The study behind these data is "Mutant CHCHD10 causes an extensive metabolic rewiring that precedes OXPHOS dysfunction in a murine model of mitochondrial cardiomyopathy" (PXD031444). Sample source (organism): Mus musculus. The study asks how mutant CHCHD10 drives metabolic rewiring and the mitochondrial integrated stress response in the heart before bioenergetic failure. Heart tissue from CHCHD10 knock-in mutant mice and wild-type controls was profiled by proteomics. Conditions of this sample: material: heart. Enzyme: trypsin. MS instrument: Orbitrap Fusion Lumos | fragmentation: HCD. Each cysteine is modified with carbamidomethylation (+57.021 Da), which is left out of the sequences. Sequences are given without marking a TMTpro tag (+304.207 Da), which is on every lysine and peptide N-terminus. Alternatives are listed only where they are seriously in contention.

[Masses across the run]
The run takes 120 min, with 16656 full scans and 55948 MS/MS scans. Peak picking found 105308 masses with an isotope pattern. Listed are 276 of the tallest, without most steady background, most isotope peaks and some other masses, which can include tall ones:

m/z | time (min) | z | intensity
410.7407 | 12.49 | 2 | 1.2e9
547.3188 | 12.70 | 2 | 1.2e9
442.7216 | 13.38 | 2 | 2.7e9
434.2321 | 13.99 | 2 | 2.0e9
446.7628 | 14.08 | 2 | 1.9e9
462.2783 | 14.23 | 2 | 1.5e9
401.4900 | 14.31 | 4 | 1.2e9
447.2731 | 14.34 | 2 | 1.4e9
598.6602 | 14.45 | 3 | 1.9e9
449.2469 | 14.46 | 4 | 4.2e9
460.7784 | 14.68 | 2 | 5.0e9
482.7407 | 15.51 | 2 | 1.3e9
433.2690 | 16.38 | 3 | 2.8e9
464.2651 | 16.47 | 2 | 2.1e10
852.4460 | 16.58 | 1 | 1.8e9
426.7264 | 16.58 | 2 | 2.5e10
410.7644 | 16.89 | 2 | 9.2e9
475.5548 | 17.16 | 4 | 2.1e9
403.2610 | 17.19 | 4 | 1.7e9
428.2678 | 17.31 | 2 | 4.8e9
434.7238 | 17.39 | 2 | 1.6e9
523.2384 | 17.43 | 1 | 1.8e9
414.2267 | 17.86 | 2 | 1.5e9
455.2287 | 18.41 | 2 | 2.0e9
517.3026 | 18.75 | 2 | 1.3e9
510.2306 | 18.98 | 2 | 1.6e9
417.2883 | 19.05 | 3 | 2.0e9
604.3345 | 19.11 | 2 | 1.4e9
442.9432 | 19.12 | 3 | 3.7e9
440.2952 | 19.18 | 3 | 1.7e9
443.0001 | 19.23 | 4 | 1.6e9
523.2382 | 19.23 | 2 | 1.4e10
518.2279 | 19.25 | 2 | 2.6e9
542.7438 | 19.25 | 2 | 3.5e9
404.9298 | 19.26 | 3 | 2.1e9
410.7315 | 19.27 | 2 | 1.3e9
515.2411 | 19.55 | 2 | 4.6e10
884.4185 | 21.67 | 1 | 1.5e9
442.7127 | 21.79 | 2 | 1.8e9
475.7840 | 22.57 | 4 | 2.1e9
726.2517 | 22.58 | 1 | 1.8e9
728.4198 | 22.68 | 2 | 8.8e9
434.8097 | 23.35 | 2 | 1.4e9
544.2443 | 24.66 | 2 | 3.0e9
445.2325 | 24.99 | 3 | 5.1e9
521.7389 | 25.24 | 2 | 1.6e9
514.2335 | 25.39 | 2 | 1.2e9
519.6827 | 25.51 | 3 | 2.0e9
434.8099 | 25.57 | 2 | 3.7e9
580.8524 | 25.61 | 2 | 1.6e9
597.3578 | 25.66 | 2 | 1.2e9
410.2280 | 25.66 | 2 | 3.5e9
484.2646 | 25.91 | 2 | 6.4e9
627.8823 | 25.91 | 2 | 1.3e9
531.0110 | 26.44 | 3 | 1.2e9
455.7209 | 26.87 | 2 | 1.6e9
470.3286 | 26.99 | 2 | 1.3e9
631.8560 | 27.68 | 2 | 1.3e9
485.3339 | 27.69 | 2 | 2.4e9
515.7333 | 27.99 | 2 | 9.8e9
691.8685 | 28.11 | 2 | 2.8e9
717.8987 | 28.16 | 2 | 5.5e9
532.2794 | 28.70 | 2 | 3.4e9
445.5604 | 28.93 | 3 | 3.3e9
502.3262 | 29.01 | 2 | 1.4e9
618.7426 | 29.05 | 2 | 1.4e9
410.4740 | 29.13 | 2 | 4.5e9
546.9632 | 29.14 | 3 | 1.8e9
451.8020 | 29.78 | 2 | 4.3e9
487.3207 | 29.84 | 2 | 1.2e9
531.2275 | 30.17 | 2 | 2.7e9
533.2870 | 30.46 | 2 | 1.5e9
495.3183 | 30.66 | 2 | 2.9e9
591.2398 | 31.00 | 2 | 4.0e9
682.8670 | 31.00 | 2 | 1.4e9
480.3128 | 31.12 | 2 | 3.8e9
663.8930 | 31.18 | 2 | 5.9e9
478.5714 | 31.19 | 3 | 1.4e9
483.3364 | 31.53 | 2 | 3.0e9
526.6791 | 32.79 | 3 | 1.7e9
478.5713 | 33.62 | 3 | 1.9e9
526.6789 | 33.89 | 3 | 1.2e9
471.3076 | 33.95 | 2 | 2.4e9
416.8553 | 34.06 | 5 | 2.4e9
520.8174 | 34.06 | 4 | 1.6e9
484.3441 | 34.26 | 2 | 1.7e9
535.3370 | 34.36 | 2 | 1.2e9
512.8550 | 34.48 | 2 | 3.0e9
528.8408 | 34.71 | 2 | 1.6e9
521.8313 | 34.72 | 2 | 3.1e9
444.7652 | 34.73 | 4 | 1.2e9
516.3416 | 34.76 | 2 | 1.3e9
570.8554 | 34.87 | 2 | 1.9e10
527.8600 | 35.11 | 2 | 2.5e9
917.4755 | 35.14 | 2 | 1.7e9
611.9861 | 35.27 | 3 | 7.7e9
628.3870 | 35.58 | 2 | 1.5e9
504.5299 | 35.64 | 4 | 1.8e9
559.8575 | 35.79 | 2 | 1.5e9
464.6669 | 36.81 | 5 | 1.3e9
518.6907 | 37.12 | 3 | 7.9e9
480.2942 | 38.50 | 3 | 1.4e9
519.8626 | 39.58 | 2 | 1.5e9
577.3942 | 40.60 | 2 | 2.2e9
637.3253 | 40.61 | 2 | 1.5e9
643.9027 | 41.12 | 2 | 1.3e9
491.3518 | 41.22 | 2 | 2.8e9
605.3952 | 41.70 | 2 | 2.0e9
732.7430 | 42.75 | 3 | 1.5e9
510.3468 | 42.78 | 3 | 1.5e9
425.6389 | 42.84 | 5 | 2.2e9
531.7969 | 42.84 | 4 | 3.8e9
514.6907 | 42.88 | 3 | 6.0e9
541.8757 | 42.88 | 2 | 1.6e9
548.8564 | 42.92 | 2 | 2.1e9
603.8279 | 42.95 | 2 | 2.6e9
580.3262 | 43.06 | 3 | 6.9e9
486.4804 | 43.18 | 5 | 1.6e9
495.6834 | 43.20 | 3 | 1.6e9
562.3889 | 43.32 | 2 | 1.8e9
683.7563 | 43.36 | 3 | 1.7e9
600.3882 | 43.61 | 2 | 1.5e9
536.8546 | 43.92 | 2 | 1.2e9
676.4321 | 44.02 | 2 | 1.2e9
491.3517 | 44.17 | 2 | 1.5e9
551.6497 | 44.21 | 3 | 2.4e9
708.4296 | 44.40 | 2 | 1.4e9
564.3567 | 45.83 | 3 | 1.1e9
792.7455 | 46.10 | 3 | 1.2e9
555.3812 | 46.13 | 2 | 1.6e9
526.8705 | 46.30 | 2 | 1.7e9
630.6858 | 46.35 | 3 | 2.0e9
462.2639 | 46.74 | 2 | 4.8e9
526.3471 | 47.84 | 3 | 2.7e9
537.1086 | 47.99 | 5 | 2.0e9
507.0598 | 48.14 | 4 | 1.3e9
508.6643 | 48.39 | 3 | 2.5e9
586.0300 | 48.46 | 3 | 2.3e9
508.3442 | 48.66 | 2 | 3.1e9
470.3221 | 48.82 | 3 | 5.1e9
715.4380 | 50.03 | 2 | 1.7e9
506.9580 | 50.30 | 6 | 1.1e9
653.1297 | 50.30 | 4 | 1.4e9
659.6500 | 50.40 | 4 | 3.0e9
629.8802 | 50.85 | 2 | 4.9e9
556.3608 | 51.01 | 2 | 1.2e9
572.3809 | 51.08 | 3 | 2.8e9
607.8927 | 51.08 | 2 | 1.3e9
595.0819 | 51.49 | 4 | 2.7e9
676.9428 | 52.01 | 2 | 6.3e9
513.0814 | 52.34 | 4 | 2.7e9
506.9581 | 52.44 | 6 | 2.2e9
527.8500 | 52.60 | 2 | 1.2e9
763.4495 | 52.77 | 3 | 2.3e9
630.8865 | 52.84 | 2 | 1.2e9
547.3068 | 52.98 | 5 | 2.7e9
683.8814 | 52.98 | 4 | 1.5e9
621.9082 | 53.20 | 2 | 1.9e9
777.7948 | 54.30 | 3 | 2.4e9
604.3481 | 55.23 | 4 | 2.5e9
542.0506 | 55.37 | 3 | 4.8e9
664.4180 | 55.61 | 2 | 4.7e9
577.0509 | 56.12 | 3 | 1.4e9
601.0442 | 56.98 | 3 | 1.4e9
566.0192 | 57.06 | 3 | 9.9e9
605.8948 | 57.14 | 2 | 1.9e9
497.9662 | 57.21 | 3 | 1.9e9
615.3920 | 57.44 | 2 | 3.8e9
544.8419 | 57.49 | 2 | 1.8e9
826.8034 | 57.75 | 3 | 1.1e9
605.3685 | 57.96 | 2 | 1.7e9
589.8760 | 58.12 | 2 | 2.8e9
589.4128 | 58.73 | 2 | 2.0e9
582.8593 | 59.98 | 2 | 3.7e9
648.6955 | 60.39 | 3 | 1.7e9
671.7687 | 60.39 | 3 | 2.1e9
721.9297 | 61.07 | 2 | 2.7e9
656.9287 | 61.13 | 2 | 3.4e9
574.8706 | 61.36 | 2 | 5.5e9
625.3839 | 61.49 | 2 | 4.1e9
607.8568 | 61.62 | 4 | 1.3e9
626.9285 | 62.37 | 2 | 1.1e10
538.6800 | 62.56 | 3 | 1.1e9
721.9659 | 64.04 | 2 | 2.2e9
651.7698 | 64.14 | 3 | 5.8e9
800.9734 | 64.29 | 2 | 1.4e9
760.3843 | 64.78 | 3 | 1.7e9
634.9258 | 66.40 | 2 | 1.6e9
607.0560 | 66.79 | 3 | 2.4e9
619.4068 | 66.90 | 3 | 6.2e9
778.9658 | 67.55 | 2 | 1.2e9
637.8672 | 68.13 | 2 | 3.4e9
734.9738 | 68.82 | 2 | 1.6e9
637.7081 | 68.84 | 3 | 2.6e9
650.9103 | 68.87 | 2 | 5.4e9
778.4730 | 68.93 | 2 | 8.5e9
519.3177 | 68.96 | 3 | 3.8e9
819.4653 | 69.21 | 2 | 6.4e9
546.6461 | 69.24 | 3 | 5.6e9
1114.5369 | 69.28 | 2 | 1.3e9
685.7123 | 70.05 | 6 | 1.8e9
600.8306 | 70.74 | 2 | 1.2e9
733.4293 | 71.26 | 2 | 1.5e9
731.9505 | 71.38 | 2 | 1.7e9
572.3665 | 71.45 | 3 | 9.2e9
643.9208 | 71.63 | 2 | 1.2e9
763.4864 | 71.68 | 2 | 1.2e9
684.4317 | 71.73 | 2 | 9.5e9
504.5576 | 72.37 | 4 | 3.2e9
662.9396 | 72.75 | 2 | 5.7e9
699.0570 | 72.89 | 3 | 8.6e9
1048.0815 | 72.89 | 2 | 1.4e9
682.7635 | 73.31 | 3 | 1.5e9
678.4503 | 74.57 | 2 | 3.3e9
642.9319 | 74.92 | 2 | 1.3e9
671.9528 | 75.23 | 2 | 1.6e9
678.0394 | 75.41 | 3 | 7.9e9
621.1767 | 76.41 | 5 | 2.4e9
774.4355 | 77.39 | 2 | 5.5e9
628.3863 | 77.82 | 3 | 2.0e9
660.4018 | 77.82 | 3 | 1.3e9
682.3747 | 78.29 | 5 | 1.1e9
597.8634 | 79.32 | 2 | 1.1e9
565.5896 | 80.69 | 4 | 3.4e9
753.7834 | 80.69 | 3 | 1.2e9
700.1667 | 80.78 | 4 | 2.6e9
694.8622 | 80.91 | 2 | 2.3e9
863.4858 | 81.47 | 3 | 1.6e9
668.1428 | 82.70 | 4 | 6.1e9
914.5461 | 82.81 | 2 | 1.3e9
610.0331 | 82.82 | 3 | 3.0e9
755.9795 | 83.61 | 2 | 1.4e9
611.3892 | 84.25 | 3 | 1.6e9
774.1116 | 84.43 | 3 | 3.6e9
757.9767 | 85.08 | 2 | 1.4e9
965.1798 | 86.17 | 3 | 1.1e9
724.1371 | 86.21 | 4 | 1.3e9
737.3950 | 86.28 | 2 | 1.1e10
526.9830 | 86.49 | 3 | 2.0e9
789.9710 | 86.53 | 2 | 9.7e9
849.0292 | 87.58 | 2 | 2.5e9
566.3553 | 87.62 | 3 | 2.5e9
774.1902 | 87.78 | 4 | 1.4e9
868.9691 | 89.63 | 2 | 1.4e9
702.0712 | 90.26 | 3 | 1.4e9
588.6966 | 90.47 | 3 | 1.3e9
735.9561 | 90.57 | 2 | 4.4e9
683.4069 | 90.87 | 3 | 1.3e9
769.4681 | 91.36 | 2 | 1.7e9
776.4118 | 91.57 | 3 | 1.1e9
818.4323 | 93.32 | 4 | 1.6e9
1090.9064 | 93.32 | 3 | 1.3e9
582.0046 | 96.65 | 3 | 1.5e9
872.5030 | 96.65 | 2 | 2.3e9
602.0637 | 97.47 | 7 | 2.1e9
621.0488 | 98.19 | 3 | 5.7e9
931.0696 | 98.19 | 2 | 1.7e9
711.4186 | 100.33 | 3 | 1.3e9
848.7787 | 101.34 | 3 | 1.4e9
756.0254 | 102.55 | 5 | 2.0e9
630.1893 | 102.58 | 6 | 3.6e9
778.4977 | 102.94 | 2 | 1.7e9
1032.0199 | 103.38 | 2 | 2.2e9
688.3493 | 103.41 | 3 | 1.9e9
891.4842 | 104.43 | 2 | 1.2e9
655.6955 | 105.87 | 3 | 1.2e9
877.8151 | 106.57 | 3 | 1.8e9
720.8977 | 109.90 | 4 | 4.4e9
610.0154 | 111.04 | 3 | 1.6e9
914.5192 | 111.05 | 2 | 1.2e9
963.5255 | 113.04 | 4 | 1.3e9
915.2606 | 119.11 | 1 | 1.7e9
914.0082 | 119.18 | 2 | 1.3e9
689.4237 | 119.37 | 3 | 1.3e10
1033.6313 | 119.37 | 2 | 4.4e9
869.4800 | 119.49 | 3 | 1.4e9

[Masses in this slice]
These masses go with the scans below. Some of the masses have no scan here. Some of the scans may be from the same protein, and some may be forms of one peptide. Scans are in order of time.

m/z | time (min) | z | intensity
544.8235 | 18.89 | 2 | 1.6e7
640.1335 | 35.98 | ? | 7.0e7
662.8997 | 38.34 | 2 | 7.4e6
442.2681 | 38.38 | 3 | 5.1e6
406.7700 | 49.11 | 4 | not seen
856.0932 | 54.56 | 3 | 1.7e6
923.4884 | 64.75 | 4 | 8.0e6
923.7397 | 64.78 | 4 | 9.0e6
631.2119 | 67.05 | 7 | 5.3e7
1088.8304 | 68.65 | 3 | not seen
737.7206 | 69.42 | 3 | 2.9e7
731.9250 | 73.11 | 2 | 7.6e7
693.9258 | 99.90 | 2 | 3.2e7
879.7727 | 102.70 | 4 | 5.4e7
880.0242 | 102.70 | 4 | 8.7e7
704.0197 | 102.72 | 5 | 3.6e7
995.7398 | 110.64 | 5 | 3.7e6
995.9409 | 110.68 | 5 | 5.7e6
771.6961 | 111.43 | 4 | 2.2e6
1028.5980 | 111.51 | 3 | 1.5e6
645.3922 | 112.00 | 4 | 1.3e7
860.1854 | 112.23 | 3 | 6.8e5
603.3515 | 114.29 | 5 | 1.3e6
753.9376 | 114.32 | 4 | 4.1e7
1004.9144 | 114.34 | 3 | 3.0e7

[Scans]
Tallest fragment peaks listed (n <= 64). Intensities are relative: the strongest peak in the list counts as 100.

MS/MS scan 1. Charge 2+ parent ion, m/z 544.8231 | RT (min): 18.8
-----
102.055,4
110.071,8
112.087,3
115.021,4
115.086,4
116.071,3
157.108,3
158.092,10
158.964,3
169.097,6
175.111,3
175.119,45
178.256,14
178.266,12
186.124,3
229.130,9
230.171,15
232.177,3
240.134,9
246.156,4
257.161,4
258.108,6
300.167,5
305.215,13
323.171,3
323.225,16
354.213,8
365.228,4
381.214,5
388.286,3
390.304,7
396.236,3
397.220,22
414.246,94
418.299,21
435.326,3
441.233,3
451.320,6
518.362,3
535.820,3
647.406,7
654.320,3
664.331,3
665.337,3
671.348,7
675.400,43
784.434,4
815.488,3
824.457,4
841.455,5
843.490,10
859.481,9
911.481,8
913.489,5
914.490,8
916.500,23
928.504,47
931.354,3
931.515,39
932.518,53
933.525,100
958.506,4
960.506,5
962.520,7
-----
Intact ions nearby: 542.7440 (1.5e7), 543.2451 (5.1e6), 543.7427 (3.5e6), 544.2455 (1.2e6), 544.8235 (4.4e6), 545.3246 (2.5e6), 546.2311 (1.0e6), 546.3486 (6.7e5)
Proposed peptide: LQEPAAR (confidence 0.85); alternatively something unlisted (confidence 0.15)
Protein: Acyl-Coenzyme A dehydrogenase family, member 12 (Acad12, D3Z7X0)
Peak identities:
E immonium: 102.055
R-NH3 immonium: 112.087
y1-H2O: 157.108
y1-NH3: 158.092
y1: 175.119
y2-NH3: 229.130
internal PAA: 240.134
y2: 246.156
y3-NH3: 300.167
cleaved tag: 305.215
a1: 390.304
y4-H2O: 396.236
y4-NH3: 397.220
y4: 414.246
b1: 418.299
a2: 518.362
parent-H2O++: 535.820
a3: 647.406
y6-NH3: 654.320
y6: 671.348
b3: 675.400
b5: 843.490

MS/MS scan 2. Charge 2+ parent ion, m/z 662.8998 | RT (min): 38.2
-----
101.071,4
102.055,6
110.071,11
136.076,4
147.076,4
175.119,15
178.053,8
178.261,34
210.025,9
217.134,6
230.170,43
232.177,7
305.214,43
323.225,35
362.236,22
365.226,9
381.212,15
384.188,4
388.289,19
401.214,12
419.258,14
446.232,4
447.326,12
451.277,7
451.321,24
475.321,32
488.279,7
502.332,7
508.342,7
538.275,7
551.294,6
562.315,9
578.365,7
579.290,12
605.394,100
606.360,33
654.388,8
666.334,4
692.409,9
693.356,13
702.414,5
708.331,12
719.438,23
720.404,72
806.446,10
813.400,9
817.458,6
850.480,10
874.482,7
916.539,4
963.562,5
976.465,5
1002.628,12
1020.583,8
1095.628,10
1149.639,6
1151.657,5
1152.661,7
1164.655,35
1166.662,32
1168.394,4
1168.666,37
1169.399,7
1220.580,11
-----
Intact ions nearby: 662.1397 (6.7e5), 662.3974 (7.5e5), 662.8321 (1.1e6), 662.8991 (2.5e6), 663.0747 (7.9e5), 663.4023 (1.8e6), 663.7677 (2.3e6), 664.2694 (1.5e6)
Proposed peptide: GLMNPGK (confidence 0.99)
Protein: Probable D-lactate dehydrogenase, mitochondrial (Ldhd, Q7TNG8)
Peak identities:
cleaved tag: 305.214
b1: 362.236
a2: 447.326
y1: 451.321
b2: 475.321
y2: 508.342
a3: 578.365
y3: 605.394
b3: 606.360
parent-NH3++: 654.388
a4: 692.409
y4-NH3: 702.414
y4: 719.438
b4: 720.404
b5: 817.458
y5: 850.480
b6: 874.482
y6: 963.562

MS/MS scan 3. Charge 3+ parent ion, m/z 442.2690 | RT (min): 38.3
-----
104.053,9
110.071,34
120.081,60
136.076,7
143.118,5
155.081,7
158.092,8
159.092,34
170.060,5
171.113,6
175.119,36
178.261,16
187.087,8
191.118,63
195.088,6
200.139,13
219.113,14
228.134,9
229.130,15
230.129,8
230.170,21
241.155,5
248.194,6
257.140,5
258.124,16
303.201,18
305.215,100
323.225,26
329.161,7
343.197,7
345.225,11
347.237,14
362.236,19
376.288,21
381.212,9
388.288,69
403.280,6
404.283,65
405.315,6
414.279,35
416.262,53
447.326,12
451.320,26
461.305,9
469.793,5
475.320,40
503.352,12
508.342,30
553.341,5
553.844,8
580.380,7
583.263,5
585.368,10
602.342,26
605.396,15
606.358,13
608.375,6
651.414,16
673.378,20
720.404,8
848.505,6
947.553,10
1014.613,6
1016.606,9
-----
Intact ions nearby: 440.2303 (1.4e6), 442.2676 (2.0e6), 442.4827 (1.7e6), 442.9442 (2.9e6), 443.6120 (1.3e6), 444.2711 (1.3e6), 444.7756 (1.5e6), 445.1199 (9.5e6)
Same neutral mass as scan 2, in a different charge state and at about the same time. Recurring here: that scan's b1, b2, b3, b4, y1, y2 and y3.
Proposed peptide: GLMNPGK (confidence 0.98)
Protein: Probable D-lactate dehydrogenase, mitochondrial (Ldhd, Q7TNG8)
Peak identities:
M immonium: 104.053
y3++: 303.201
cleaved tag: 305.215
b1: 362.236
a2: 447.326
y1: 451.320
b2: 475.320
y2: 508.342
y3: 605.396
b3: 606.358
b4: 720.404

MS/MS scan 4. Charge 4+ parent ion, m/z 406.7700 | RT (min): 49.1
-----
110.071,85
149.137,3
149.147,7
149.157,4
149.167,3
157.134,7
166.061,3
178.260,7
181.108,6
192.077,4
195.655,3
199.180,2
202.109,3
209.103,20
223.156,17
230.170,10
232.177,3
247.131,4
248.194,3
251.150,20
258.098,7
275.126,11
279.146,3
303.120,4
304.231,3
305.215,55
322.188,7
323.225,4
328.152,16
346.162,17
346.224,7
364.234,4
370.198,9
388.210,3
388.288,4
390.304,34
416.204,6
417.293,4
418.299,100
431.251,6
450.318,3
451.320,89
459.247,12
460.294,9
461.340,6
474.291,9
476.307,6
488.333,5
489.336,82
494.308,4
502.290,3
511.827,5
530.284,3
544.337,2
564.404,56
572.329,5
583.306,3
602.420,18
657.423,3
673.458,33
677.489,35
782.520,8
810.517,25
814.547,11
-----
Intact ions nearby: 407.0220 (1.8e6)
Proposed peptide: LAIAHHLIK (confidence 0.99)
Protein: NAD(P)H pyrophosphatase NUDT13, mitochondrial (Nudt13, Q8JZU0)
Peak identities:
H immonium: 110.071
internal AH-CO: 181.108
internal AH: 209.103
internal HL-CO: 223.156
internal HH-CO: 247.131
internal HL: 251.150
internal HH: 275.126
cleaved tag: 305.215
internal IAH: 322.188
internal AHH: 346.162
internal HLI: 364.234
internal HHL: 388.210
a1: 390.304
b1: 418.299
y1: 451.320
internal IAHH: 459.247
a2: 461.340
b6++: 474.291
y5++: 476.307
b2: 489.336
y6++: 511.827
y2: 564.404
b3: 602.420
b4: 673.458
y3: 677.489
a5: 782.520
b5: 810.517
y4: 814.547

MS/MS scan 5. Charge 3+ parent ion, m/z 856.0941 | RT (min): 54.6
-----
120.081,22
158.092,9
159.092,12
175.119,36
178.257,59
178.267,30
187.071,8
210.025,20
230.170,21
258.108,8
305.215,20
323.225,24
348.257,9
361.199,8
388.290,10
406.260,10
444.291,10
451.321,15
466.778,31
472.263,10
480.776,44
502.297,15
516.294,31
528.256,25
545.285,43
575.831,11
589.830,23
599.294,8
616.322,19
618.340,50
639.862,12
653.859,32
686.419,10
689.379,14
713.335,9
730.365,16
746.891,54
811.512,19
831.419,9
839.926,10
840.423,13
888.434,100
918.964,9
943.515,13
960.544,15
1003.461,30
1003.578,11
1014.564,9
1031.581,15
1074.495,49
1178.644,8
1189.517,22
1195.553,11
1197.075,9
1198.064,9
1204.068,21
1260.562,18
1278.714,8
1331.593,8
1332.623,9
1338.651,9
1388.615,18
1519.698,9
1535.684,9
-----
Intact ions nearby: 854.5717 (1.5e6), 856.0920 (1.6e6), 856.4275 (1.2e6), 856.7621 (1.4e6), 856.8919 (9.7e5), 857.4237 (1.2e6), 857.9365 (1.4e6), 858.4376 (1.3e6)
Proposed peptide: RLEQEAFGAADADGTNAPSWR (confidence 0.99)
Protein: Ras-interacting protein 1 (Rasip1, Q3U0S6)
Peak identities:
F immonium: 120.081
y1-NH3: 158.092
W immonium: 159.092
y1: 175.119
internal AD: 187.071
internal EQ: 258.108
cleaved tag: 305.215
y2: 361.199
b5-NH3++: 472.263
b5++: 480.776
b6++: 516.294
y4-NH3: 528.256
y4: 545.285
b7++: 589.830
y5-NH3: 599.294
y5: 616.322
b8++: 618.340
b9++: 653.859
b3-NH3: 686.419
b10++: 689.379
y6-NH3: 713.335
y6: 730.365
b11++: 746.891
y7: 831.419
b13++: 839.926
b13++ isotope: 840.423
y8: 888.434
b15++: 918.964
b5-NH3: 943.515
b5: 960.544
y9: 1003.461
b6-NH3: 1014.564
b6: 1031.581
y10: 1074.495
b7: 1178.644
y11: 1189.517
y12: 1260.562
y13: 1331.593
y14: 1388.615
y15: 1535.684

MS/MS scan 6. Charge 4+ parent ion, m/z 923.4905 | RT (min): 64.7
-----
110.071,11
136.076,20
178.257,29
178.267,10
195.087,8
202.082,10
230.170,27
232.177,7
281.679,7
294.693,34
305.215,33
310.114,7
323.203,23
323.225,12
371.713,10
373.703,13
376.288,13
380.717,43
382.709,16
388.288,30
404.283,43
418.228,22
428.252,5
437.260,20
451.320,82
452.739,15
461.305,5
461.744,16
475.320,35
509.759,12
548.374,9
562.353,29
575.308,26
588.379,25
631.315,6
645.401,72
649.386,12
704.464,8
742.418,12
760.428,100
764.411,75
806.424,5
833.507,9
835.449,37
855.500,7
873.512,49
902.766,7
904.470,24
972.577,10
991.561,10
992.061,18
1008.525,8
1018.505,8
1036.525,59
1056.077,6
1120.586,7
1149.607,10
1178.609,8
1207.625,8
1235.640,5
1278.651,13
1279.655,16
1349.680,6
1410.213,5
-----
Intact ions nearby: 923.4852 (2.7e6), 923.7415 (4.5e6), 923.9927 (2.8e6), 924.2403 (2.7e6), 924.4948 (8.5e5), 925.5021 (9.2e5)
Proposed peptide: VASSDASNIEASIKEEDNSYVIN[Deamidated]GHK (confidence 0.99)
Protein: Acyl-Coenzyme A dehydrogenase family, member 12 (Acad12, D3Z7X0)
Peak identities:
H immonium: 110.071
Y immonium: 136.076
internal GH: 195.087
internal SN: 202.082
y2++: 294.693
cleaved tag: 305.215
internal N[Deamidated]GH: 310.114
y3++: 323.203
a1: 376.288
y4++: 380.717
b1: 404.283
y5++: 437.260
y1: 451.320
b2: 475.320
b3: 562.353
y2: 588.379
y3: 645.401
b4: 649.386
internal ASIK: 704.464
y4-H2O: 742.418
y4: 760.428
b5: 764.411
internal KEED: 806.424
b6: 835.449
y5: 873.512
b7-H2O: 904.470
y6: 972.577
b14++: 991.561
b14++ isotope: 992.061
a8: 1008.525
b8-H2O: 1018.505
b8: 1036.525
b15++: 1056.077
b9: 1149.607
b10: 1278.651
b10 isotope: 1279.655
b11: 1349.680

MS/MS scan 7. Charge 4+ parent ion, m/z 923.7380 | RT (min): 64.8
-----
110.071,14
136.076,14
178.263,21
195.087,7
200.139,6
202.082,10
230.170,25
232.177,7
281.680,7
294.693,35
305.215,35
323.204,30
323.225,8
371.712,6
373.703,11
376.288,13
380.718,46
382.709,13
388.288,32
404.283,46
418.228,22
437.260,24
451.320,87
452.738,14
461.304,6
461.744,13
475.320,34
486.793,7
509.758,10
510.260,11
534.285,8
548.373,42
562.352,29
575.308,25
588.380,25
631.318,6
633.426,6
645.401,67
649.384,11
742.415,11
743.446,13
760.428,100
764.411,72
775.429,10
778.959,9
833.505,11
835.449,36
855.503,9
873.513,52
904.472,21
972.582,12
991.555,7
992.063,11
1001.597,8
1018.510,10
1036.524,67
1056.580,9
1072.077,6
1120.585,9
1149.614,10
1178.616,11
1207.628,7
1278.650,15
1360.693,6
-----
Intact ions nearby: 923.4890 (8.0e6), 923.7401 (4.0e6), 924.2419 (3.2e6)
Proposed peptide: VASSDASNIEASIKEEDNSYVIN[Deamidated]GHK at M+1 (confidence 0.90)
Protein: Acyl-Coenzyme A dehydrogenase family, member 12 (Acad12, D3Z7X0)
Peak identities:
H immonium: 110.071
Y immonium: 136.076
internal GH: 195.087
internal SN: 202.082
y2++: 294.693
cleaved tag: 305.215
y3++: 323.204
a1: 376.288
y4++: 380.718
b1: 404.283
y5++: 437.260
y1: 451.320
b2: 475.320
y6++: 486.793
b3: 562.352
y2: 588.380
internal SIK: 633.426
y3: 645.401
b4: 649.384
y4-H2O: 742.415
y4: 760.428
b5: 764.411
b6: 835.449
y5: 873.513
b7-H2O: 904.472
y6: 972.582
b14++: 991.555
b14++ isotope: 992.063
b8-H2O: 1018.510
b8: 1036.524
b9: 1149.614
b10: 1278.650

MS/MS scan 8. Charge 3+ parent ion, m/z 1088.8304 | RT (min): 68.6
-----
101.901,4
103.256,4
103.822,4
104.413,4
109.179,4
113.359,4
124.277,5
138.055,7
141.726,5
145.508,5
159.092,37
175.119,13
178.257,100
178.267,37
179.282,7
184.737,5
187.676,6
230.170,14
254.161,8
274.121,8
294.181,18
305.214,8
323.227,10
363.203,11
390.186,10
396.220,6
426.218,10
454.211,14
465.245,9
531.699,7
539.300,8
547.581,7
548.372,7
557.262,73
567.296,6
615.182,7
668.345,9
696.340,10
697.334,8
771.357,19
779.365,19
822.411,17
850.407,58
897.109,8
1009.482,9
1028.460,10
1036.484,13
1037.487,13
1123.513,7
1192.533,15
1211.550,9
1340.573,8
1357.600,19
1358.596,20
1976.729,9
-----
Proposed peptide: CEQGAWSSPPVCLEPCTIDVDHMNR at M+2 (confidence 0.90)
Protein: Coagulation factor XIII B chain (F13b, Q07968)
Peak identities:
W immonium: 159.092
y1: 175.119
internal PPV: 294.181
cleaved tag: 305.214
internal PPVC: 454.211
b1: 465.245
y4: 557.262
internal PPVCL: 567.296
internal PPVCLE: 696.340
y6: 771.357
b4: 779.365
a5: 822.411
b5: 850.407
b6: 1036.484
b6 isotope: 1037.487
b7: 1123.513
b8-H2O: 1192.533
y11-NH3: 1340.573
y11: 1357.600
y11 isotope: 1358.596

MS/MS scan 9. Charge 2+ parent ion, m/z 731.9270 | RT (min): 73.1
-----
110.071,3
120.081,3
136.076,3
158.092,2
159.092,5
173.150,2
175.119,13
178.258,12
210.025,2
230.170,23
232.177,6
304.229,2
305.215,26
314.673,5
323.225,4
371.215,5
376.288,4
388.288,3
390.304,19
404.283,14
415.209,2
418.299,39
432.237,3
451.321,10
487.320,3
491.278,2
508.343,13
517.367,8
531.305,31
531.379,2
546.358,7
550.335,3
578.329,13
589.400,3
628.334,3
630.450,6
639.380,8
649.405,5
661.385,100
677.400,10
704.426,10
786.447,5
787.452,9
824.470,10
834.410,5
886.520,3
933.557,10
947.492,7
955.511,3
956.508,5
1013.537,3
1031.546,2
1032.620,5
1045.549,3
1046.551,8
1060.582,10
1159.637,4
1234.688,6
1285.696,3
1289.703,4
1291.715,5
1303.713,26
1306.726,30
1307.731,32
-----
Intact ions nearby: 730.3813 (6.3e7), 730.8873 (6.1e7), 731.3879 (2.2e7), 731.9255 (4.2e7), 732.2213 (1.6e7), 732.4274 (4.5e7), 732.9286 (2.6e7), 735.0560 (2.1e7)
Proposed peptide: LCVFMGK (confidence 0.99)
Protein: Acyl-Coenzyme A dehydrogenase family, member 12 (Acad12, D3Z7X0)
Peak identities:
F immonium: 120.081
cleaved tag: 305.215
a1: 390.304
b1: 418.299
y1: 451.321
y2: 508.343
a2: 550.335
b2: 578.329
y3: 639.380
a3: 649.405
b3: 677.400
y4: 786.447
b4: 824.470
b5: 955.511
y6: 1045.549
Likely interfering peptide: VLISTDVWAR, charge 2, m/z 732.43; its peaks: y1 175.119, y3 432.237, b2 517.367, y4 531.305, b3 630.450, y7 834.410, b6 933.557, y8 947.492, y9 1060.582

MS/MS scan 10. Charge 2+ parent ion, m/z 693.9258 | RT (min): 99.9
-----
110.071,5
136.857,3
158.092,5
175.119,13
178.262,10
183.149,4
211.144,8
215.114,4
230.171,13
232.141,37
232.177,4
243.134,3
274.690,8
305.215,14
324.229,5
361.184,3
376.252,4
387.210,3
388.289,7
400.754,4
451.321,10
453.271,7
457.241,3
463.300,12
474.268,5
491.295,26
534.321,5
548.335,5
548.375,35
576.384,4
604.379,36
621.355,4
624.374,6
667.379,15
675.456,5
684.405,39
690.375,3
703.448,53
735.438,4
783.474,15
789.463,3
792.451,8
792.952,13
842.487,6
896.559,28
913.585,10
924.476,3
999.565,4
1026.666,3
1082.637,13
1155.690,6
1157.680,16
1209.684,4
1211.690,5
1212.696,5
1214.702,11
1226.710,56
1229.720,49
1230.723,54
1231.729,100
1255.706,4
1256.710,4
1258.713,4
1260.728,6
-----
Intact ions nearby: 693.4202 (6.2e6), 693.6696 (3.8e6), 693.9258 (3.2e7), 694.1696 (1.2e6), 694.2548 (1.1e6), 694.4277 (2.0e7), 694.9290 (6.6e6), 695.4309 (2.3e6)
Proposed peptide: WLVPLLEGR (confidence 0.99)
Protein: Acyl-Coenzyme A dehydrogenase family, member 12 (Acad12, D3Z7X0)
Peak identities:
y1-NH3: 158.092
y1: 175.119
y2-NH3: 215.114
y2: 232.141
cleaved tag: 305.215
internal PLL: 324.229
y3: 361.184
internal PLLE: 453.271
y4-NH3: 457.241
a1: 463.300
y4: 474.268
b1: 491.295
a2: 576.384
b2: 604.379
y6-NH3: 667.379
a3: 675.456
y6: 684.405
b3: 703.448
y7: 783.474
y8: 896.559
b5: 913.585
b6: 1026.666

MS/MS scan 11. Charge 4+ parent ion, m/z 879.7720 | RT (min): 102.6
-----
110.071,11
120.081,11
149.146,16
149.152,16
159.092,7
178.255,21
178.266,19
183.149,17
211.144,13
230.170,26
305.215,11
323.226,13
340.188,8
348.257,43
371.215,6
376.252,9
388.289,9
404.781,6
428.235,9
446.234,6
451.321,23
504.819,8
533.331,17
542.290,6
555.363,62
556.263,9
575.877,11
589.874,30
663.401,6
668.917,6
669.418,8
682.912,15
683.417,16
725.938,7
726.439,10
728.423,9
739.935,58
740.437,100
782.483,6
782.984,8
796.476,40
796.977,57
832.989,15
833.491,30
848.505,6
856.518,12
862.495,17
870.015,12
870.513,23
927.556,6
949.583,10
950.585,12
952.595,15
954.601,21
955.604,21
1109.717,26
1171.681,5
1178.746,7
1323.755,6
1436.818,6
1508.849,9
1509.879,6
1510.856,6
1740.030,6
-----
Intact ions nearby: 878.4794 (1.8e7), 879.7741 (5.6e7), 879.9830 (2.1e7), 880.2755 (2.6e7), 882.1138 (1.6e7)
Proposed peptide: AKAEGLWNLFLPLETDPEKK (confidence 0.99)
Protein: Acyl-Coenzyme A dehydrogenase family, member 12 (Acad12, D3Z7X0)
Peak identities:
F immonium: 120.081
W immonium: 159.092
cleaved tag: 305.215
internal PLE: 340.188
a1: 348.257
b1: 376.252
b2++: 404.781
y1: 451.321
b4++: 504.819
b5++: 533.331
y4++: 555.363
internal PLETD: 556.263
b6++: 589.874
y6++: 663.401
b7++: 682.912
b7++ isotope: 683.417
b8++: 739.935
b8++ isotope: 740.437
b9++: 796.476
b9++ isotope: 796.977
y9++: 832.989
y9++ isotope: 833.491
b10++: 870.015
b10++ isotope: 870.513
y4: 1109.717
b6: 1178.746
y7-H2O: 1436.818

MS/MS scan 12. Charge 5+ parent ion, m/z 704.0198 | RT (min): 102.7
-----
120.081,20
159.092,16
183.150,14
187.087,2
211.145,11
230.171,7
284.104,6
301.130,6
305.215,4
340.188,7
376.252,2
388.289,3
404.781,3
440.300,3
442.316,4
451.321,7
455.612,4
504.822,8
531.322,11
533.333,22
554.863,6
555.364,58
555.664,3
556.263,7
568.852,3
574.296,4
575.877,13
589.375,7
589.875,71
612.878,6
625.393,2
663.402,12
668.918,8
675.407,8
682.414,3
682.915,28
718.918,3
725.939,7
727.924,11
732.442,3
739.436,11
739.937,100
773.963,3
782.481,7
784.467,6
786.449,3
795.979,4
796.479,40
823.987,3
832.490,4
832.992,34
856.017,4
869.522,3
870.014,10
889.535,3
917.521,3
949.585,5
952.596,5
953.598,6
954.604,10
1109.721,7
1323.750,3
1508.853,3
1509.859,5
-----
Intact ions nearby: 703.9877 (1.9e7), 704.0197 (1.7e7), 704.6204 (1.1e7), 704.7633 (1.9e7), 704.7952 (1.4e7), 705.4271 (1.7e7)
Same neutral mass as scan 11, in a different charge state and at about the same time. The peaks in common include scan 11's b8++, b9++, b10++, y1, y4, y4++, y6++ and y9++.
Proposed peptide: AKAEGLWNLFLPLETDPEKK (confidence 0.99)
Protein: Acyl-Coenzyme A dehydrogenase family, member 12 (Acad12, D3Z7X0)
Peak identities:
F immonium: 120.081
W immonium: 159.092
internal LP-CO: 183.150
internal LP: 211.145
internal WN: 301.130
cleaved tag: 305.215
internal PLE: 340.188
b1: 376.252
b2++: 404.781
b3++: 440.300
y2++: 442.316
y1: 451.321
b4++: 504.822
b5++: 533.333
y4++: 555.364
y9+++: 555.664
internal PLETD: 556.263
b6++: 589.875
y5++: 612.878
y6++: 663.402
b7++: 682.915
y7-H2O++: 718.918
y7++: 727.924
b8++: 739.937
y8++: 784.467
b9++: 796.479
y9-H2O++: 823.987
y9++: 832.992
b10++: 870.014
y10++: 889.535
y4: 1109.721

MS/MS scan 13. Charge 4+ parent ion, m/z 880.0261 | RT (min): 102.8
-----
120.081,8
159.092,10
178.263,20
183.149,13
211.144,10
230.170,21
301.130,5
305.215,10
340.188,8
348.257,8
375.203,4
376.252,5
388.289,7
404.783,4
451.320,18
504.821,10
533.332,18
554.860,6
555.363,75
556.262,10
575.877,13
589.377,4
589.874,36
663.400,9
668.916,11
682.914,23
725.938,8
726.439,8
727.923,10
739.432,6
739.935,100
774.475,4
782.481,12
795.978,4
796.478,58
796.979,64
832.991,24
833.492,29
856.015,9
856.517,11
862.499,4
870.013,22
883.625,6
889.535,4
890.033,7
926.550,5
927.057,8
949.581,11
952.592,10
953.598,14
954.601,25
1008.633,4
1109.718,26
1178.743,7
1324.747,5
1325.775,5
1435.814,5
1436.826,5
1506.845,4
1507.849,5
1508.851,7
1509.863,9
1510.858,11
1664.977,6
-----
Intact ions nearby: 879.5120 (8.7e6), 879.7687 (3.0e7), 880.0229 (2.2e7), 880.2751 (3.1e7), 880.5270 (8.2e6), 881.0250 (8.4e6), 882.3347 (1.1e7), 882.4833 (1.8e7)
Proposed peptide: AKAEGLWNLFLPLETDPEKK at M+1 (confidence 0.99)
Protein: Acyl-Coenzyme A dehydrogenase family, member 12 (Acad12, D3Z7X0)
Peak identities:
F immonium: 120.081
W immonium: 159.092
internal LP-CO: 183.149
internal LP: 211.144
internal WN: 301.130
cleaved tag: 305.215
internal PLE: 340.188
a1: 348.257
internal NLF: 375.203
b1: 376.252
b2++: 404.783
y1: 451.320
b4++: 504.821
b5++: 533.332
y4++: 555.363
internal PLETD: 556.262
b6++: 589.874
y6++: 663.400
b7++: 682.914
y7++: 727.923
b8++: 739.935
b9++: 796.478
b9++ isotope: 796.979
y9++: 832.991
y9++ isotope: 833.492
b10++: 870.013
y2: 883.625
y10++: 889.535
y10++ isotope: 890.033
b11++: 926.550
b11++ isotope: 927.057
b4: 1008.633
y4: 1109.718
b6: 1178.743
y7-H2O: 1436.826
y9: 1664.977

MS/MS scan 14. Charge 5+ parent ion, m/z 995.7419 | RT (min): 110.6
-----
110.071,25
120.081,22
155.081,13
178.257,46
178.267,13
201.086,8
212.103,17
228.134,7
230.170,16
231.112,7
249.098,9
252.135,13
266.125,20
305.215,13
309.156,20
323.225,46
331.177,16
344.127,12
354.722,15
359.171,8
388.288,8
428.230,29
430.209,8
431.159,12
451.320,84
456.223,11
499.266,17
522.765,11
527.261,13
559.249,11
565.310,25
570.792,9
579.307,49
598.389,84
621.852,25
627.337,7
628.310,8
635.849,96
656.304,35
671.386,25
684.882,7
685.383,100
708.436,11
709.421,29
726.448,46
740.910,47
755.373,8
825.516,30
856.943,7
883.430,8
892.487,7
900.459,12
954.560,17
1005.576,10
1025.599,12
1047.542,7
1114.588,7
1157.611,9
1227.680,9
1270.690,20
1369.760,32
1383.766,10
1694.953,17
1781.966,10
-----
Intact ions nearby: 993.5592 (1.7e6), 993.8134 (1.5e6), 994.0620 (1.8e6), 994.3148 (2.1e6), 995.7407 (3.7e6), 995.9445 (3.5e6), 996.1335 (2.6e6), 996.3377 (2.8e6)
Proposed peptide: HQQQSMLLVPMDSPGITVIRPLSVFGLEDPPGGFAEVQFK at M+1 (confidence 0.90)
Protein: Acyl-Coenzyme A dehydrogenase family, member 12 (Acad12, D3Z7X0)
Peak identities:
H immonium: 110.071
F immonium: 120.081
internal PG: 155.081
internal AE: 201.086
internal PGG: 212.103
internal VQ: 228.134
internal PPG: 252.135
cleaved tag: 305.215
internal PPGG: 309.156
internal PMD: 344.127
internal PGGF: 359.171
internal PGGFA: 430.209
internal PMDS: 431.159
y1: 451.320
internal PPGGF: 456.223
b6++: 522.765
internal PPGGFA: 527.261
internal PGGFAE: 559.249
b7-NH3++: 570.792
b7++: 579.307
y2: 598.389
b8-NH3++: 627.337
b8++: 635.849
b9++: 685.383
y3-H2O: 708.436
y3-NH3: 709.421
y3: 726.448
y11++: 740.910
y4: 825.516
b12++: 856.943
b13++: 900.459
y5: 954.560
y6: 1025.599
y18++: 1114.588
b7: 1157.611
b8: 1270.690
b9: 1369.760
y10: 1383.766

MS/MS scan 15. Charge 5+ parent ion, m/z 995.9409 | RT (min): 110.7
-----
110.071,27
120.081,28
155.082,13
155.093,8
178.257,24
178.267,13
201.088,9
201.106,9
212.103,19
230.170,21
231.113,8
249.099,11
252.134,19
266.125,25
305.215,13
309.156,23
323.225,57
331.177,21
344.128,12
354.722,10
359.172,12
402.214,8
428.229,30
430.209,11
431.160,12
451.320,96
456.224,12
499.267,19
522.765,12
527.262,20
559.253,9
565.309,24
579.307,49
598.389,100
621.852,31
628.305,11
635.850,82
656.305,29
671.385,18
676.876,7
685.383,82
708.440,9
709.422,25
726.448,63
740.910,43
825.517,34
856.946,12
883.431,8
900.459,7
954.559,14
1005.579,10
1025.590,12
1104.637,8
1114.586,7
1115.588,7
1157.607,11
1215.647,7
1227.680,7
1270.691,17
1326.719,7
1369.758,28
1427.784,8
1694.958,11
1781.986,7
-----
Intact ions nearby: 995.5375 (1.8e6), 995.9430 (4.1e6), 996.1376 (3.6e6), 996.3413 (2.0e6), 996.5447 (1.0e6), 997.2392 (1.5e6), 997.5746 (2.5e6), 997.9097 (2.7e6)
Proposed peptide: HQQQSMLLVPMDSPGITVIRPLSVFGLEDPPGGFAEVQFK at M+2 (confidence 0.90)
Protein: Acyl-Coenzyme A dehydrogenase family, member 12 (Acad12, D3Z7X0)
Peak identities:
H immonium: 110.071
F immonium: 120.081
internal PG: 155.082
internal AE: 201.088
internal PGG: 212.103
internal PPG: 252.134
cleaved tag: 305.215
internal PPGG: 309.156
internal PMD: 344.128
internal PGGF: 359.172
internal PGGFA: 430.209
internal PMDS: 431.160
y1: 451.320
internal PPGGF: 456.224
b6++: 522.765
internal PPGGFA: 527.262
internal PGGFAE: 559.253
b7++: 579.307
y2: 598.389
b8++: 635.850
b9-NH3++: 676.876
b9++: 685.383
y3-H2O: 708.440
y3-NH3: 709.422
y3: 726.448
y11++: 740.910
y4: 825.517
b12++: 856.946
b13++: 900.459
y5: 954.559
y6: 1025.590
y18++: 1114.586
b7: 1157.607
b8: 1270.691
b9: 1369.758

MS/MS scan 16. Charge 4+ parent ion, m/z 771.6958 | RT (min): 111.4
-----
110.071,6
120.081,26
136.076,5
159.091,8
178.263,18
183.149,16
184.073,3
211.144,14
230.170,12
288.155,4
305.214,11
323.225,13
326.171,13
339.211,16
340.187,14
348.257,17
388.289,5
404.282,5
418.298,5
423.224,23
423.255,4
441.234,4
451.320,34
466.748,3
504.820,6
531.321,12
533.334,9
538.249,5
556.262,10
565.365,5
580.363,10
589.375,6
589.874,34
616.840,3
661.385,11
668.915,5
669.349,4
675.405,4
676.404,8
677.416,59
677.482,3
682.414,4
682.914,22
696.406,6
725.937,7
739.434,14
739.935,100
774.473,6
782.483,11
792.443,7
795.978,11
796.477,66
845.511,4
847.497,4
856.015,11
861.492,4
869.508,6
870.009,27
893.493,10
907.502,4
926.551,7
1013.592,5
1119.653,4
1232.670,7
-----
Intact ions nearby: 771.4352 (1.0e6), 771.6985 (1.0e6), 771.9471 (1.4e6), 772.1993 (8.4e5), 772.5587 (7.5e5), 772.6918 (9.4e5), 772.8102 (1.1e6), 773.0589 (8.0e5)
Against scan 11, this peptide measures about 432.30 Da lighter. Recurring here: scan 11's b4++, b5++, b6++, b7++, b8++, b9++, b10++ and y1. Shifted by that mass, divided by the ion's charge: scan 11's y4 to 677.416 (y3 here), y4++ to 339.211 (y3++ here), y9++ to 616.840 (y8++ here).
Proposed peptide: AKAEGLWNLFLPLETDPEK (confidence 0.99)
Protein: Acyl-Coenzyme A dehydrogenase family, member 12 (Acad12, D3Z7X0)
Peak identities:
F immonium: 120.081
W immonium: 159.091
internal LP-CO: 183.149
internal LP: 211.144
cleaved tag: 305.214
y3++: 339.211
internal PLE: 340.187
a1: 348.257
internal PLET: 441.234
y1: 451.320
b4++: 504.820
b5++: 533.334
internal PLETD: 556.262
y2: 580.363
b6++: 589.874
y8++: 616.840
y3: 677.416
b7++: 682.914
b8++: 739.935
y4: 792.443
b9++: 796.477
b10-NH3++: 861.492
b10++: 870.009
y5: 893.493
b11++: 926.551
y8: 1232.670

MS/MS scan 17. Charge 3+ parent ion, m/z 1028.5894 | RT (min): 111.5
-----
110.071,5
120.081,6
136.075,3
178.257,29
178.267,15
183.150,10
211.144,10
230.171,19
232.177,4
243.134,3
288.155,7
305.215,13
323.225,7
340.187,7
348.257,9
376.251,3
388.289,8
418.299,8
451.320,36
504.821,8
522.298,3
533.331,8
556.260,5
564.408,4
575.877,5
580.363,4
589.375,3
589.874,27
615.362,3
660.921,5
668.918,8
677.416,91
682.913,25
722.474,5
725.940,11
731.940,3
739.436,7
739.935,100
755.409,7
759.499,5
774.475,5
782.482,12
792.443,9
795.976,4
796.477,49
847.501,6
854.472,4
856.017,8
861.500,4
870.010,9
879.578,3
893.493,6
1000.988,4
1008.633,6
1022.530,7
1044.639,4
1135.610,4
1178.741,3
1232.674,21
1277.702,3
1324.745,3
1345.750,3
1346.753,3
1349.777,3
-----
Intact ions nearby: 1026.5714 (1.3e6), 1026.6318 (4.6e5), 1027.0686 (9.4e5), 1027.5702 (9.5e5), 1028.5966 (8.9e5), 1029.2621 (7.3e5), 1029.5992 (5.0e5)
The same neutral mass as scan 16, in a different charge state and at about the same time. Recurring here: that scan's b9++, b10++, y1, y2, y3, y4, y5 and y8.
Proposed peptide: AKAEGLWNLFLPLETDPEK (confidence 0.99)
Protein: Acyl-Coenzyme A dehydrogenase family, member 12 (Acad12, D3Z7X0)
Peak identities:
F immonium: 120.081
internal LP-CO: 183.150
internal LP: 211.144
internal LE: 243.134
cleaved tag: 305.215
internal PLE: 340.187
a1: 348.257
b1: 376.251
y1: 451.320
b4++: 504.821
b5++: 533.331
internal PLETD: 556.260
y2: 580.363
b6++: 589.874
y3: 677.416
b7++: 682.913
b8++: 739.935
y4: 792.443
b9++: 796.477
b10-NH3++: 861.500
b10++: 870.010
y5: 893.493
b4: 1008.633
y6: 1022.530
y7: 1135.610
b6: 1178.741
y8: 1232.674
y9: 1345.750
y9 isotope: 1346.753

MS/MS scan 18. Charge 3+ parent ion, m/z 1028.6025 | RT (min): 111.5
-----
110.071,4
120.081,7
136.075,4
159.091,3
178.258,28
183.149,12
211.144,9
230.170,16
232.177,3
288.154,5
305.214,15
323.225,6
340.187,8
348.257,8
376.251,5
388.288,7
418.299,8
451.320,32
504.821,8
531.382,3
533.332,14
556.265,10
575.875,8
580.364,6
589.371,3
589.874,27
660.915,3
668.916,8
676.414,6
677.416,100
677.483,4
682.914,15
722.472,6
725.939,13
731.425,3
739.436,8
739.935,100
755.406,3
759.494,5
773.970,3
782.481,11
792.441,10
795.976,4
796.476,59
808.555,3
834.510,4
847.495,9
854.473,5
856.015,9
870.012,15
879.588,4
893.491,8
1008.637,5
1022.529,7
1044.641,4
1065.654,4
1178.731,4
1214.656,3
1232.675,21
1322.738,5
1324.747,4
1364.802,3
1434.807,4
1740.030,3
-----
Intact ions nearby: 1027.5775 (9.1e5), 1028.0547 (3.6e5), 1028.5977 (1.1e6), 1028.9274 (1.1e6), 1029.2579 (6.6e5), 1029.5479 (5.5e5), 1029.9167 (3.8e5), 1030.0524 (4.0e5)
Same neutral mass as scan 16, in a different charge state and at about the same time. Recurring here: scan 16's b9++, b10++, y1, y2, y3, y4, y5 and y8.
Proposed peptide: AKAEGLWNLFLPLETDPEK (confidence 0.90)
Protein: Acyl-Coenzyme A dehydrogenase family, member 12 (Acad12, D3Z7X0)
Peak identities:
F immonium: 120.081
W immonium: 159.091
internal LP-CO: 183.149
internal LP: 211.144
cleaved tag: 305.214
internal PLE: 340.187
a1: 348.257
b1: 376.251
y1: 451.320
b4++: 504.821
b5++: 533.332
internal PLETD: 556.265
y2: 580.364
b6++: 589.874
y3: 677.416
b7++: 682.914
b8-NH3++: 731.425
b8++: 739.935
y4: 792.441
b9++: 796.476
b2: 808.555
b10++: 870.012
b3: 879.588
y5: 893.491
b4: 1008.637
y6: 1022.529
b5: 1065.654
b6: 1178.731
y8-H2O: 1214.656
y8: 1232.675

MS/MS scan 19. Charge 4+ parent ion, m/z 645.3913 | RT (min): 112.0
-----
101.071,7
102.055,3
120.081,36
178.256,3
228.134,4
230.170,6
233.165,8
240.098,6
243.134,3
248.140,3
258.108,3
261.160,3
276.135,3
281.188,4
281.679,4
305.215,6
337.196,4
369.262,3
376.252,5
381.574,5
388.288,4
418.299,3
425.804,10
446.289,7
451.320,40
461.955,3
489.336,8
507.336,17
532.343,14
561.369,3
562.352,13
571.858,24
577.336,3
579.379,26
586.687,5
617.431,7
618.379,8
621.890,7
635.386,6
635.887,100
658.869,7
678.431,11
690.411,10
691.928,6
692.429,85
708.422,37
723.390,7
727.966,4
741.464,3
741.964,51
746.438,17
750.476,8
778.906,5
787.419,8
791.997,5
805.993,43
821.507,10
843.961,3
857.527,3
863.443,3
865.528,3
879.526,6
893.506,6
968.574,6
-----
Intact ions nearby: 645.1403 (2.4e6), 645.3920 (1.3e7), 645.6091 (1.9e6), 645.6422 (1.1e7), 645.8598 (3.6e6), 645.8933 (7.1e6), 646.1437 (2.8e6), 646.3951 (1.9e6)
Proposed peptide: KLYEQLVQFIEQK (confidence 0.99)
Protein: Acyl-Coenzyme A dehydrogenase family, member 12 (Acad12, D3Z7X0)
Peak identities:
Q immonium: 101.071
E immonium: 102.055
F immonium: 120.081
internal VQ: 228.134
internal FI-CO: 233.165
internal EQ-H2O: 240.098
internal IE: 243.134
internal QF-CO: 248.140
internal EQ: 258.108
internal FI: 261.160
internal QF: 276.135
y2-NH3++: 281.679
cleaved tag: 305.215
b1++: 369.262
b2++: 425.804
y1: 451.320
b3++: 507.336
y2-H2O: 561.369
y2-NH3: 562.352
b4++: 571.858
y2: 579.379
b5++: 635.887
y3-H2O: 690.411
b6++: 692.429
y3: 708.422
b7++: 741.964
b8++: 805.993
y4: 821.507
b9++: 879.526
y5: 968.574

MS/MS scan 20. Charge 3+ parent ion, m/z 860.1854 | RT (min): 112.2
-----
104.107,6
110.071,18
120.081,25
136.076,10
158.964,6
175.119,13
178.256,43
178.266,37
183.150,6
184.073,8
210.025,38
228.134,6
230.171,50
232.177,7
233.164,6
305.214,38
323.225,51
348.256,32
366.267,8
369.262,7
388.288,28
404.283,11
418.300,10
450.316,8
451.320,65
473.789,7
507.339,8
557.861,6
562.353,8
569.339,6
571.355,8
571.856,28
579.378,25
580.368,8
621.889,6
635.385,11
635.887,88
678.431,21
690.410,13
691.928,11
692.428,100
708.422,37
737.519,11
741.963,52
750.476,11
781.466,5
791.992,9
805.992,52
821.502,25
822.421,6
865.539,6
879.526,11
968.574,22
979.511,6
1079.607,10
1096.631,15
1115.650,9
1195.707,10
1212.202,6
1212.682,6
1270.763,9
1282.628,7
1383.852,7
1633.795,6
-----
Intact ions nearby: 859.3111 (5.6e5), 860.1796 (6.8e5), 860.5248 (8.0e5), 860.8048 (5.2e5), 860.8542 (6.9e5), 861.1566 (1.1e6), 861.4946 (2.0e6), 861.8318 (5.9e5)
The same neutral mass as scan 19, in a different charge state and at about the same time. The peaks in common include scan 19's b7++, b8++, b9++, y1, y2, y3, y4 and y5.
Proposed peptide: KLYEQLVQFIEQK (confidence 0.99)
Protein: Acyl-Coenzyme A dehydrogenase family, member 12 (Acad12, D3Z7X0)
Peak identities:
F immonium: 120.081
Y immonium: 136.076
internal VQ: 228.134
cleaved tag: 305.214
b1++: 369.262
y1: 451.320
b3++: 507.339
y2-NH3: 562.353
b4++: 571.856
y2: 579.378
b5++: 635.887
y3-H2O: 690.410
b6++: 692.428
y3: 708.422
b1: 737.519
b7++: 741.963
b8++: 805.992
y4: 821.502
b9++: 879.526
y5: 968.574
y6-NH3: 1079.607
y6: 1096.631
y7: 1195.707
b5: 1270.763
b6: 1383.852

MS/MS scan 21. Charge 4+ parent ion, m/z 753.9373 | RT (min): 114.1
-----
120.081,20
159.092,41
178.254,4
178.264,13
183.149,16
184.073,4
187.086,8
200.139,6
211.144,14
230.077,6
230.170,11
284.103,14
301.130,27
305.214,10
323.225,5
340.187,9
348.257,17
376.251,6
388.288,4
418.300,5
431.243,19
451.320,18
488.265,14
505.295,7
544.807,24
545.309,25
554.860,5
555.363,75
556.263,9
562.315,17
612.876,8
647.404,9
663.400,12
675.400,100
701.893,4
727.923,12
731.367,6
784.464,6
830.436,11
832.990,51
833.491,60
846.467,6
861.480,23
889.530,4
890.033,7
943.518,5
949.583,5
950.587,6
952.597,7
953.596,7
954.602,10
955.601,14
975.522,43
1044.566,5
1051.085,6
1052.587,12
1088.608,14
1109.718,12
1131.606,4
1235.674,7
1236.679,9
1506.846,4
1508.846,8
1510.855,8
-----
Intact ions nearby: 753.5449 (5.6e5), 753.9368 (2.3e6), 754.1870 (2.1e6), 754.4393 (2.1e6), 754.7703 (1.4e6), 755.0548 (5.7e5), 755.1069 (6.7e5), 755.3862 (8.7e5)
Compared with scan 11, this peptide measures about 503.34 Da lighter. Recurring here: that scan's b1, y1, y4, y4++, y6++ and y9++. Shifted by that mass: scan 11's b6 to 675.400 (b4 here).
Proposed peptide: AEGLWNLFLPLETDPEKK (confidence 0.99)
Protein: Acyl-Coenzyme A dehydrogenase family, member 12 (Acad12, D3Z7X0)
Peak identities:
F immonium: 120.081
W immonium: 159.092
internal LP-CO: 183.149
internal LP: 211.144
internal WN: 301.130
cleaved tag: 305.214
internal PLE: 340.187
a1: 348.257
b1: 376.251
y1: 451.320
b2: 505.295
y4++: 555.363
internal PLETD: 556.263
b3: 562.315
y5++: 612.876
a4: 647.404
y6++: 663.400
b4: 675.400
y7++: 727.923
y8++: 784.464
y9++: 832.990
y9++ isotope: 833.491
b5: 861.480
y10++: 889.530
y10++ isotope: 890.033
b6: 975.522
b7: 1088.608
y4: 1109.718
b8: 1235.674
b8 isotope: 1236.679

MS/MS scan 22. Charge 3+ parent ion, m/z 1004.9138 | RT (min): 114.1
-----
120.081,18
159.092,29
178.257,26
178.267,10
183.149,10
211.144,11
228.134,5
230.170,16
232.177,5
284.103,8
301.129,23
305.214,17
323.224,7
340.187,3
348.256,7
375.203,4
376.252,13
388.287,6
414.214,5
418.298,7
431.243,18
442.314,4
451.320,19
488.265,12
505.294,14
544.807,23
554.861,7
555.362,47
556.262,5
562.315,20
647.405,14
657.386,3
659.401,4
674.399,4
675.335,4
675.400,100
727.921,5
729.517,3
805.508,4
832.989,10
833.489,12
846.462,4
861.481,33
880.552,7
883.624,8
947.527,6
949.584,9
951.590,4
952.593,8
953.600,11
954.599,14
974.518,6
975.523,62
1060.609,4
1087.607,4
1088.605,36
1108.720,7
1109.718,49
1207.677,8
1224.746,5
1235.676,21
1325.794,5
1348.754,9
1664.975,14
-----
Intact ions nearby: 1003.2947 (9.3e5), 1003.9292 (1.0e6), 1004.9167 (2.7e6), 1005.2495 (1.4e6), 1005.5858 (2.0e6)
The same neutral mass as scan 21, at another charge and at about the same time. Shared peaks include scan 21's b6, b7, b8, y1, y4, y4++, y7++ and y9++.
Proposed peptide: AEGLWNLFLPLETDPEKK (confidence 0.99)
Protein: Acyl-Coenzyme A dehydrogenase family, member 12 (Acad12, D3Z7X0)
Peak identities:
F immonium: 120.081
W immonium: 159.092
internal LP-CO: 183.149
internal LP: 211.144
internal NL: 228.134
internal WN: 301.129
cleaved tag: 305.214
internal PLE: 340.187
a1: 348.256
internal NLF: 375.203
b1: 376.252
internal LWN: 414.214
y2++: 442.314
y1: 451.320
b2: 505.294
y4++: 555.362
internal PLETD: 556.262
b3: 562.315
a4: 647.405
b4-H2O: 657.386
internal PEK: 659.401
b4: 675.400
y7++: 727.921
y9++: 832.989
a5: 833.489
b5: 861.481
y2: 883.624
a6: 947.527
b6: 975.523
a7: 1060.609
b7: 1088.605
y4: 1109.718
a8: 1207.677
y5: 1224.746
b8: 1235.676
y6: 1325.794
b9: 1348.754
y9: 1664.975

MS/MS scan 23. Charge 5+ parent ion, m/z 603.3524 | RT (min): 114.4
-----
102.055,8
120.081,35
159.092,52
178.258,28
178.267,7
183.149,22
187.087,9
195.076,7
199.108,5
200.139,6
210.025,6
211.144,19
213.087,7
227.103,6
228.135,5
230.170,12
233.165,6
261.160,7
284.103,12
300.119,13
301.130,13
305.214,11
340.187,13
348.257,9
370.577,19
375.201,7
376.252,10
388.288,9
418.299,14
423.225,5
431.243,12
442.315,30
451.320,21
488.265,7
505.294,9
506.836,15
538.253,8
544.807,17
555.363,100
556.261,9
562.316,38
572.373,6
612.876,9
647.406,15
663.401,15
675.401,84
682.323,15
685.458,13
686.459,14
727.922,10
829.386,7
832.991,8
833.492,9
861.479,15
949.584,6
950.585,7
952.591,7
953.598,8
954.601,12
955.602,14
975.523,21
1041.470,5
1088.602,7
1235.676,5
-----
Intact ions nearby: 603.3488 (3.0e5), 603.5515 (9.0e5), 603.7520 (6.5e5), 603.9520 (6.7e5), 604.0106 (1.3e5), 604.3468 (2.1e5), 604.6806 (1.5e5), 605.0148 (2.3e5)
Same neutral mass as scan 21, at another charge and at about the same time. Shared peaks include that scan's b7, b8, y1, y4++, y5++, y6++, y7++ and y9++.
Proposed peptide: AEGLWNLFLPLETDPEKK (confidence 0.99)
Protein: Acyl-Coenzyme A dehydrogenase family, member 12 (Acad12, D3Z7X0)
Peak identities:
E immonium: 102.055
F immonium: 120.081
W immonium: 159.092
internal LP-CO: 183.149
internal PE-CO: 199.108
internal NL-CO: 200.139
internal LP: 211.144
internal DP: 213.087
internal PE: 227.103
internal NL: 228.135
internal LF-CO: 233.165
internal LF: 261.160
internal WN: 301.130
cleaved tag: 305.214
internal PLE: 340.187
a1: 348.257
y4+++: 370.577
internal NLF: 375.201
b1: 376.252
y2++: 442.315
y1: 451.320
b2: 505.294
y3++: 506.836
y4++: 555.363
internal PLETD: 556.261
b3: 562.316
y5++: 612.876
a4: 647.406
y6++: 663.401
b4: 675.401
y7++: 727.922
y9++: 832.991
y9++ isotope: 833.492
b5: 861.479
b6: 975.523
b7: 1088.602
b8: 1235.676

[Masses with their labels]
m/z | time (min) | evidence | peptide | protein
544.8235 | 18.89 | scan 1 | LQEPAAR | Acad12
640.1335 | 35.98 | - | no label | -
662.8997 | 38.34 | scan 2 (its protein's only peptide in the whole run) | GLMNPGK | Ldhd (rests on one peptide)
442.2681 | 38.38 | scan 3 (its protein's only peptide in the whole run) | GLMNPGK | Ldhd (rests on one peptide)
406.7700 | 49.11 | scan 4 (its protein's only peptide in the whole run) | LAIAHHLIK | Nudt13 (rests on one peptide)
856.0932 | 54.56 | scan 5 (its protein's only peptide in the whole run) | RLEQEAFGAADADGTNAPSWR | Rasip1 (rests on one peptide)
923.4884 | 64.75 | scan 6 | VASSDASNIEASIKEEDNSYVIN[Deamidated]GHK | Acad12
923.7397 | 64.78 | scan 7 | VASSDASNIEASIKEEDNSYVIN[Deamidated]GHK at M+1 | Acad12
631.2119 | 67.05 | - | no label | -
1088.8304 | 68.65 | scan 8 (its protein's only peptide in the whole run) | CEQGAWSSPPVCLEPCTIDVDHMNR at M+2 | F13b (rests on one peptide)
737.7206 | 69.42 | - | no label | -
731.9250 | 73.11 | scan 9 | LCVFMGK | Acad12
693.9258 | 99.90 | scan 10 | WLVPLLEGR | Acad12
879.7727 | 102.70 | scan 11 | AKAEGLWNLFLPLETDPEKK | Acad12
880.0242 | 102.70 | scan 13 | AKAEGLWNLFLPLETDPEKK at M+1 | Acad12
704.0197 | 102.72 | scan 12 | AKAEGLWNLFLPLETDPEKK | Acad12
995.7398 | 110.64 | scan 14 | HQQQSMLLVPMDSPGITVIRPLSVFGLEDPPGGFAEVQFK at M+1 | Acad12
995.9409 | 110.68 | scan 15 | HQQQSMLLVPMDSPGITVIRPLSVFGLEDPPGGFAEVQFK at M+2 | Acad12
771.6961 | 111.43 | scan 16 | AKAEGLWNLFLPLETDPEK | Acad12
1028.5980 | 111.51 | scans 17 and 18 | AKAEGLWNLFLPLETDPEK | Acad12
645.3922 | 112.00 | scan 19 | KLYEQLVQFIEQK | Acad12
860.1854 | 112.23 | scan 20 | KLYEQLVQFIEQK | Acad12
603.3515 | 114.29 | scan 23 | AEGLWNLFLPLETDPEKK | Acad12
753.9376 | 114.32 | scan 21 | AEGLWNLFLPLETDPEKK | Acad12
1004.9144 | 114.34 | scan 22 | AEGLWNLFLPLETDPEKK | Acad12

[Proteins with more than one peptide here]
- Scans 1, 6, 7, 9, 10, 11, 12, 13, 14, 15, 16, 17, 18, 19, 20, 21, 22 and 23: 9 peptides of Acyl-Coenzyme A dehydrogenase family, member 12 (Acad12, D3Z7X0). These scans cover residues 156-168, 199-218, 270-278, 290-315, 328-334, 342-381 and 547-553 of its 555 residues.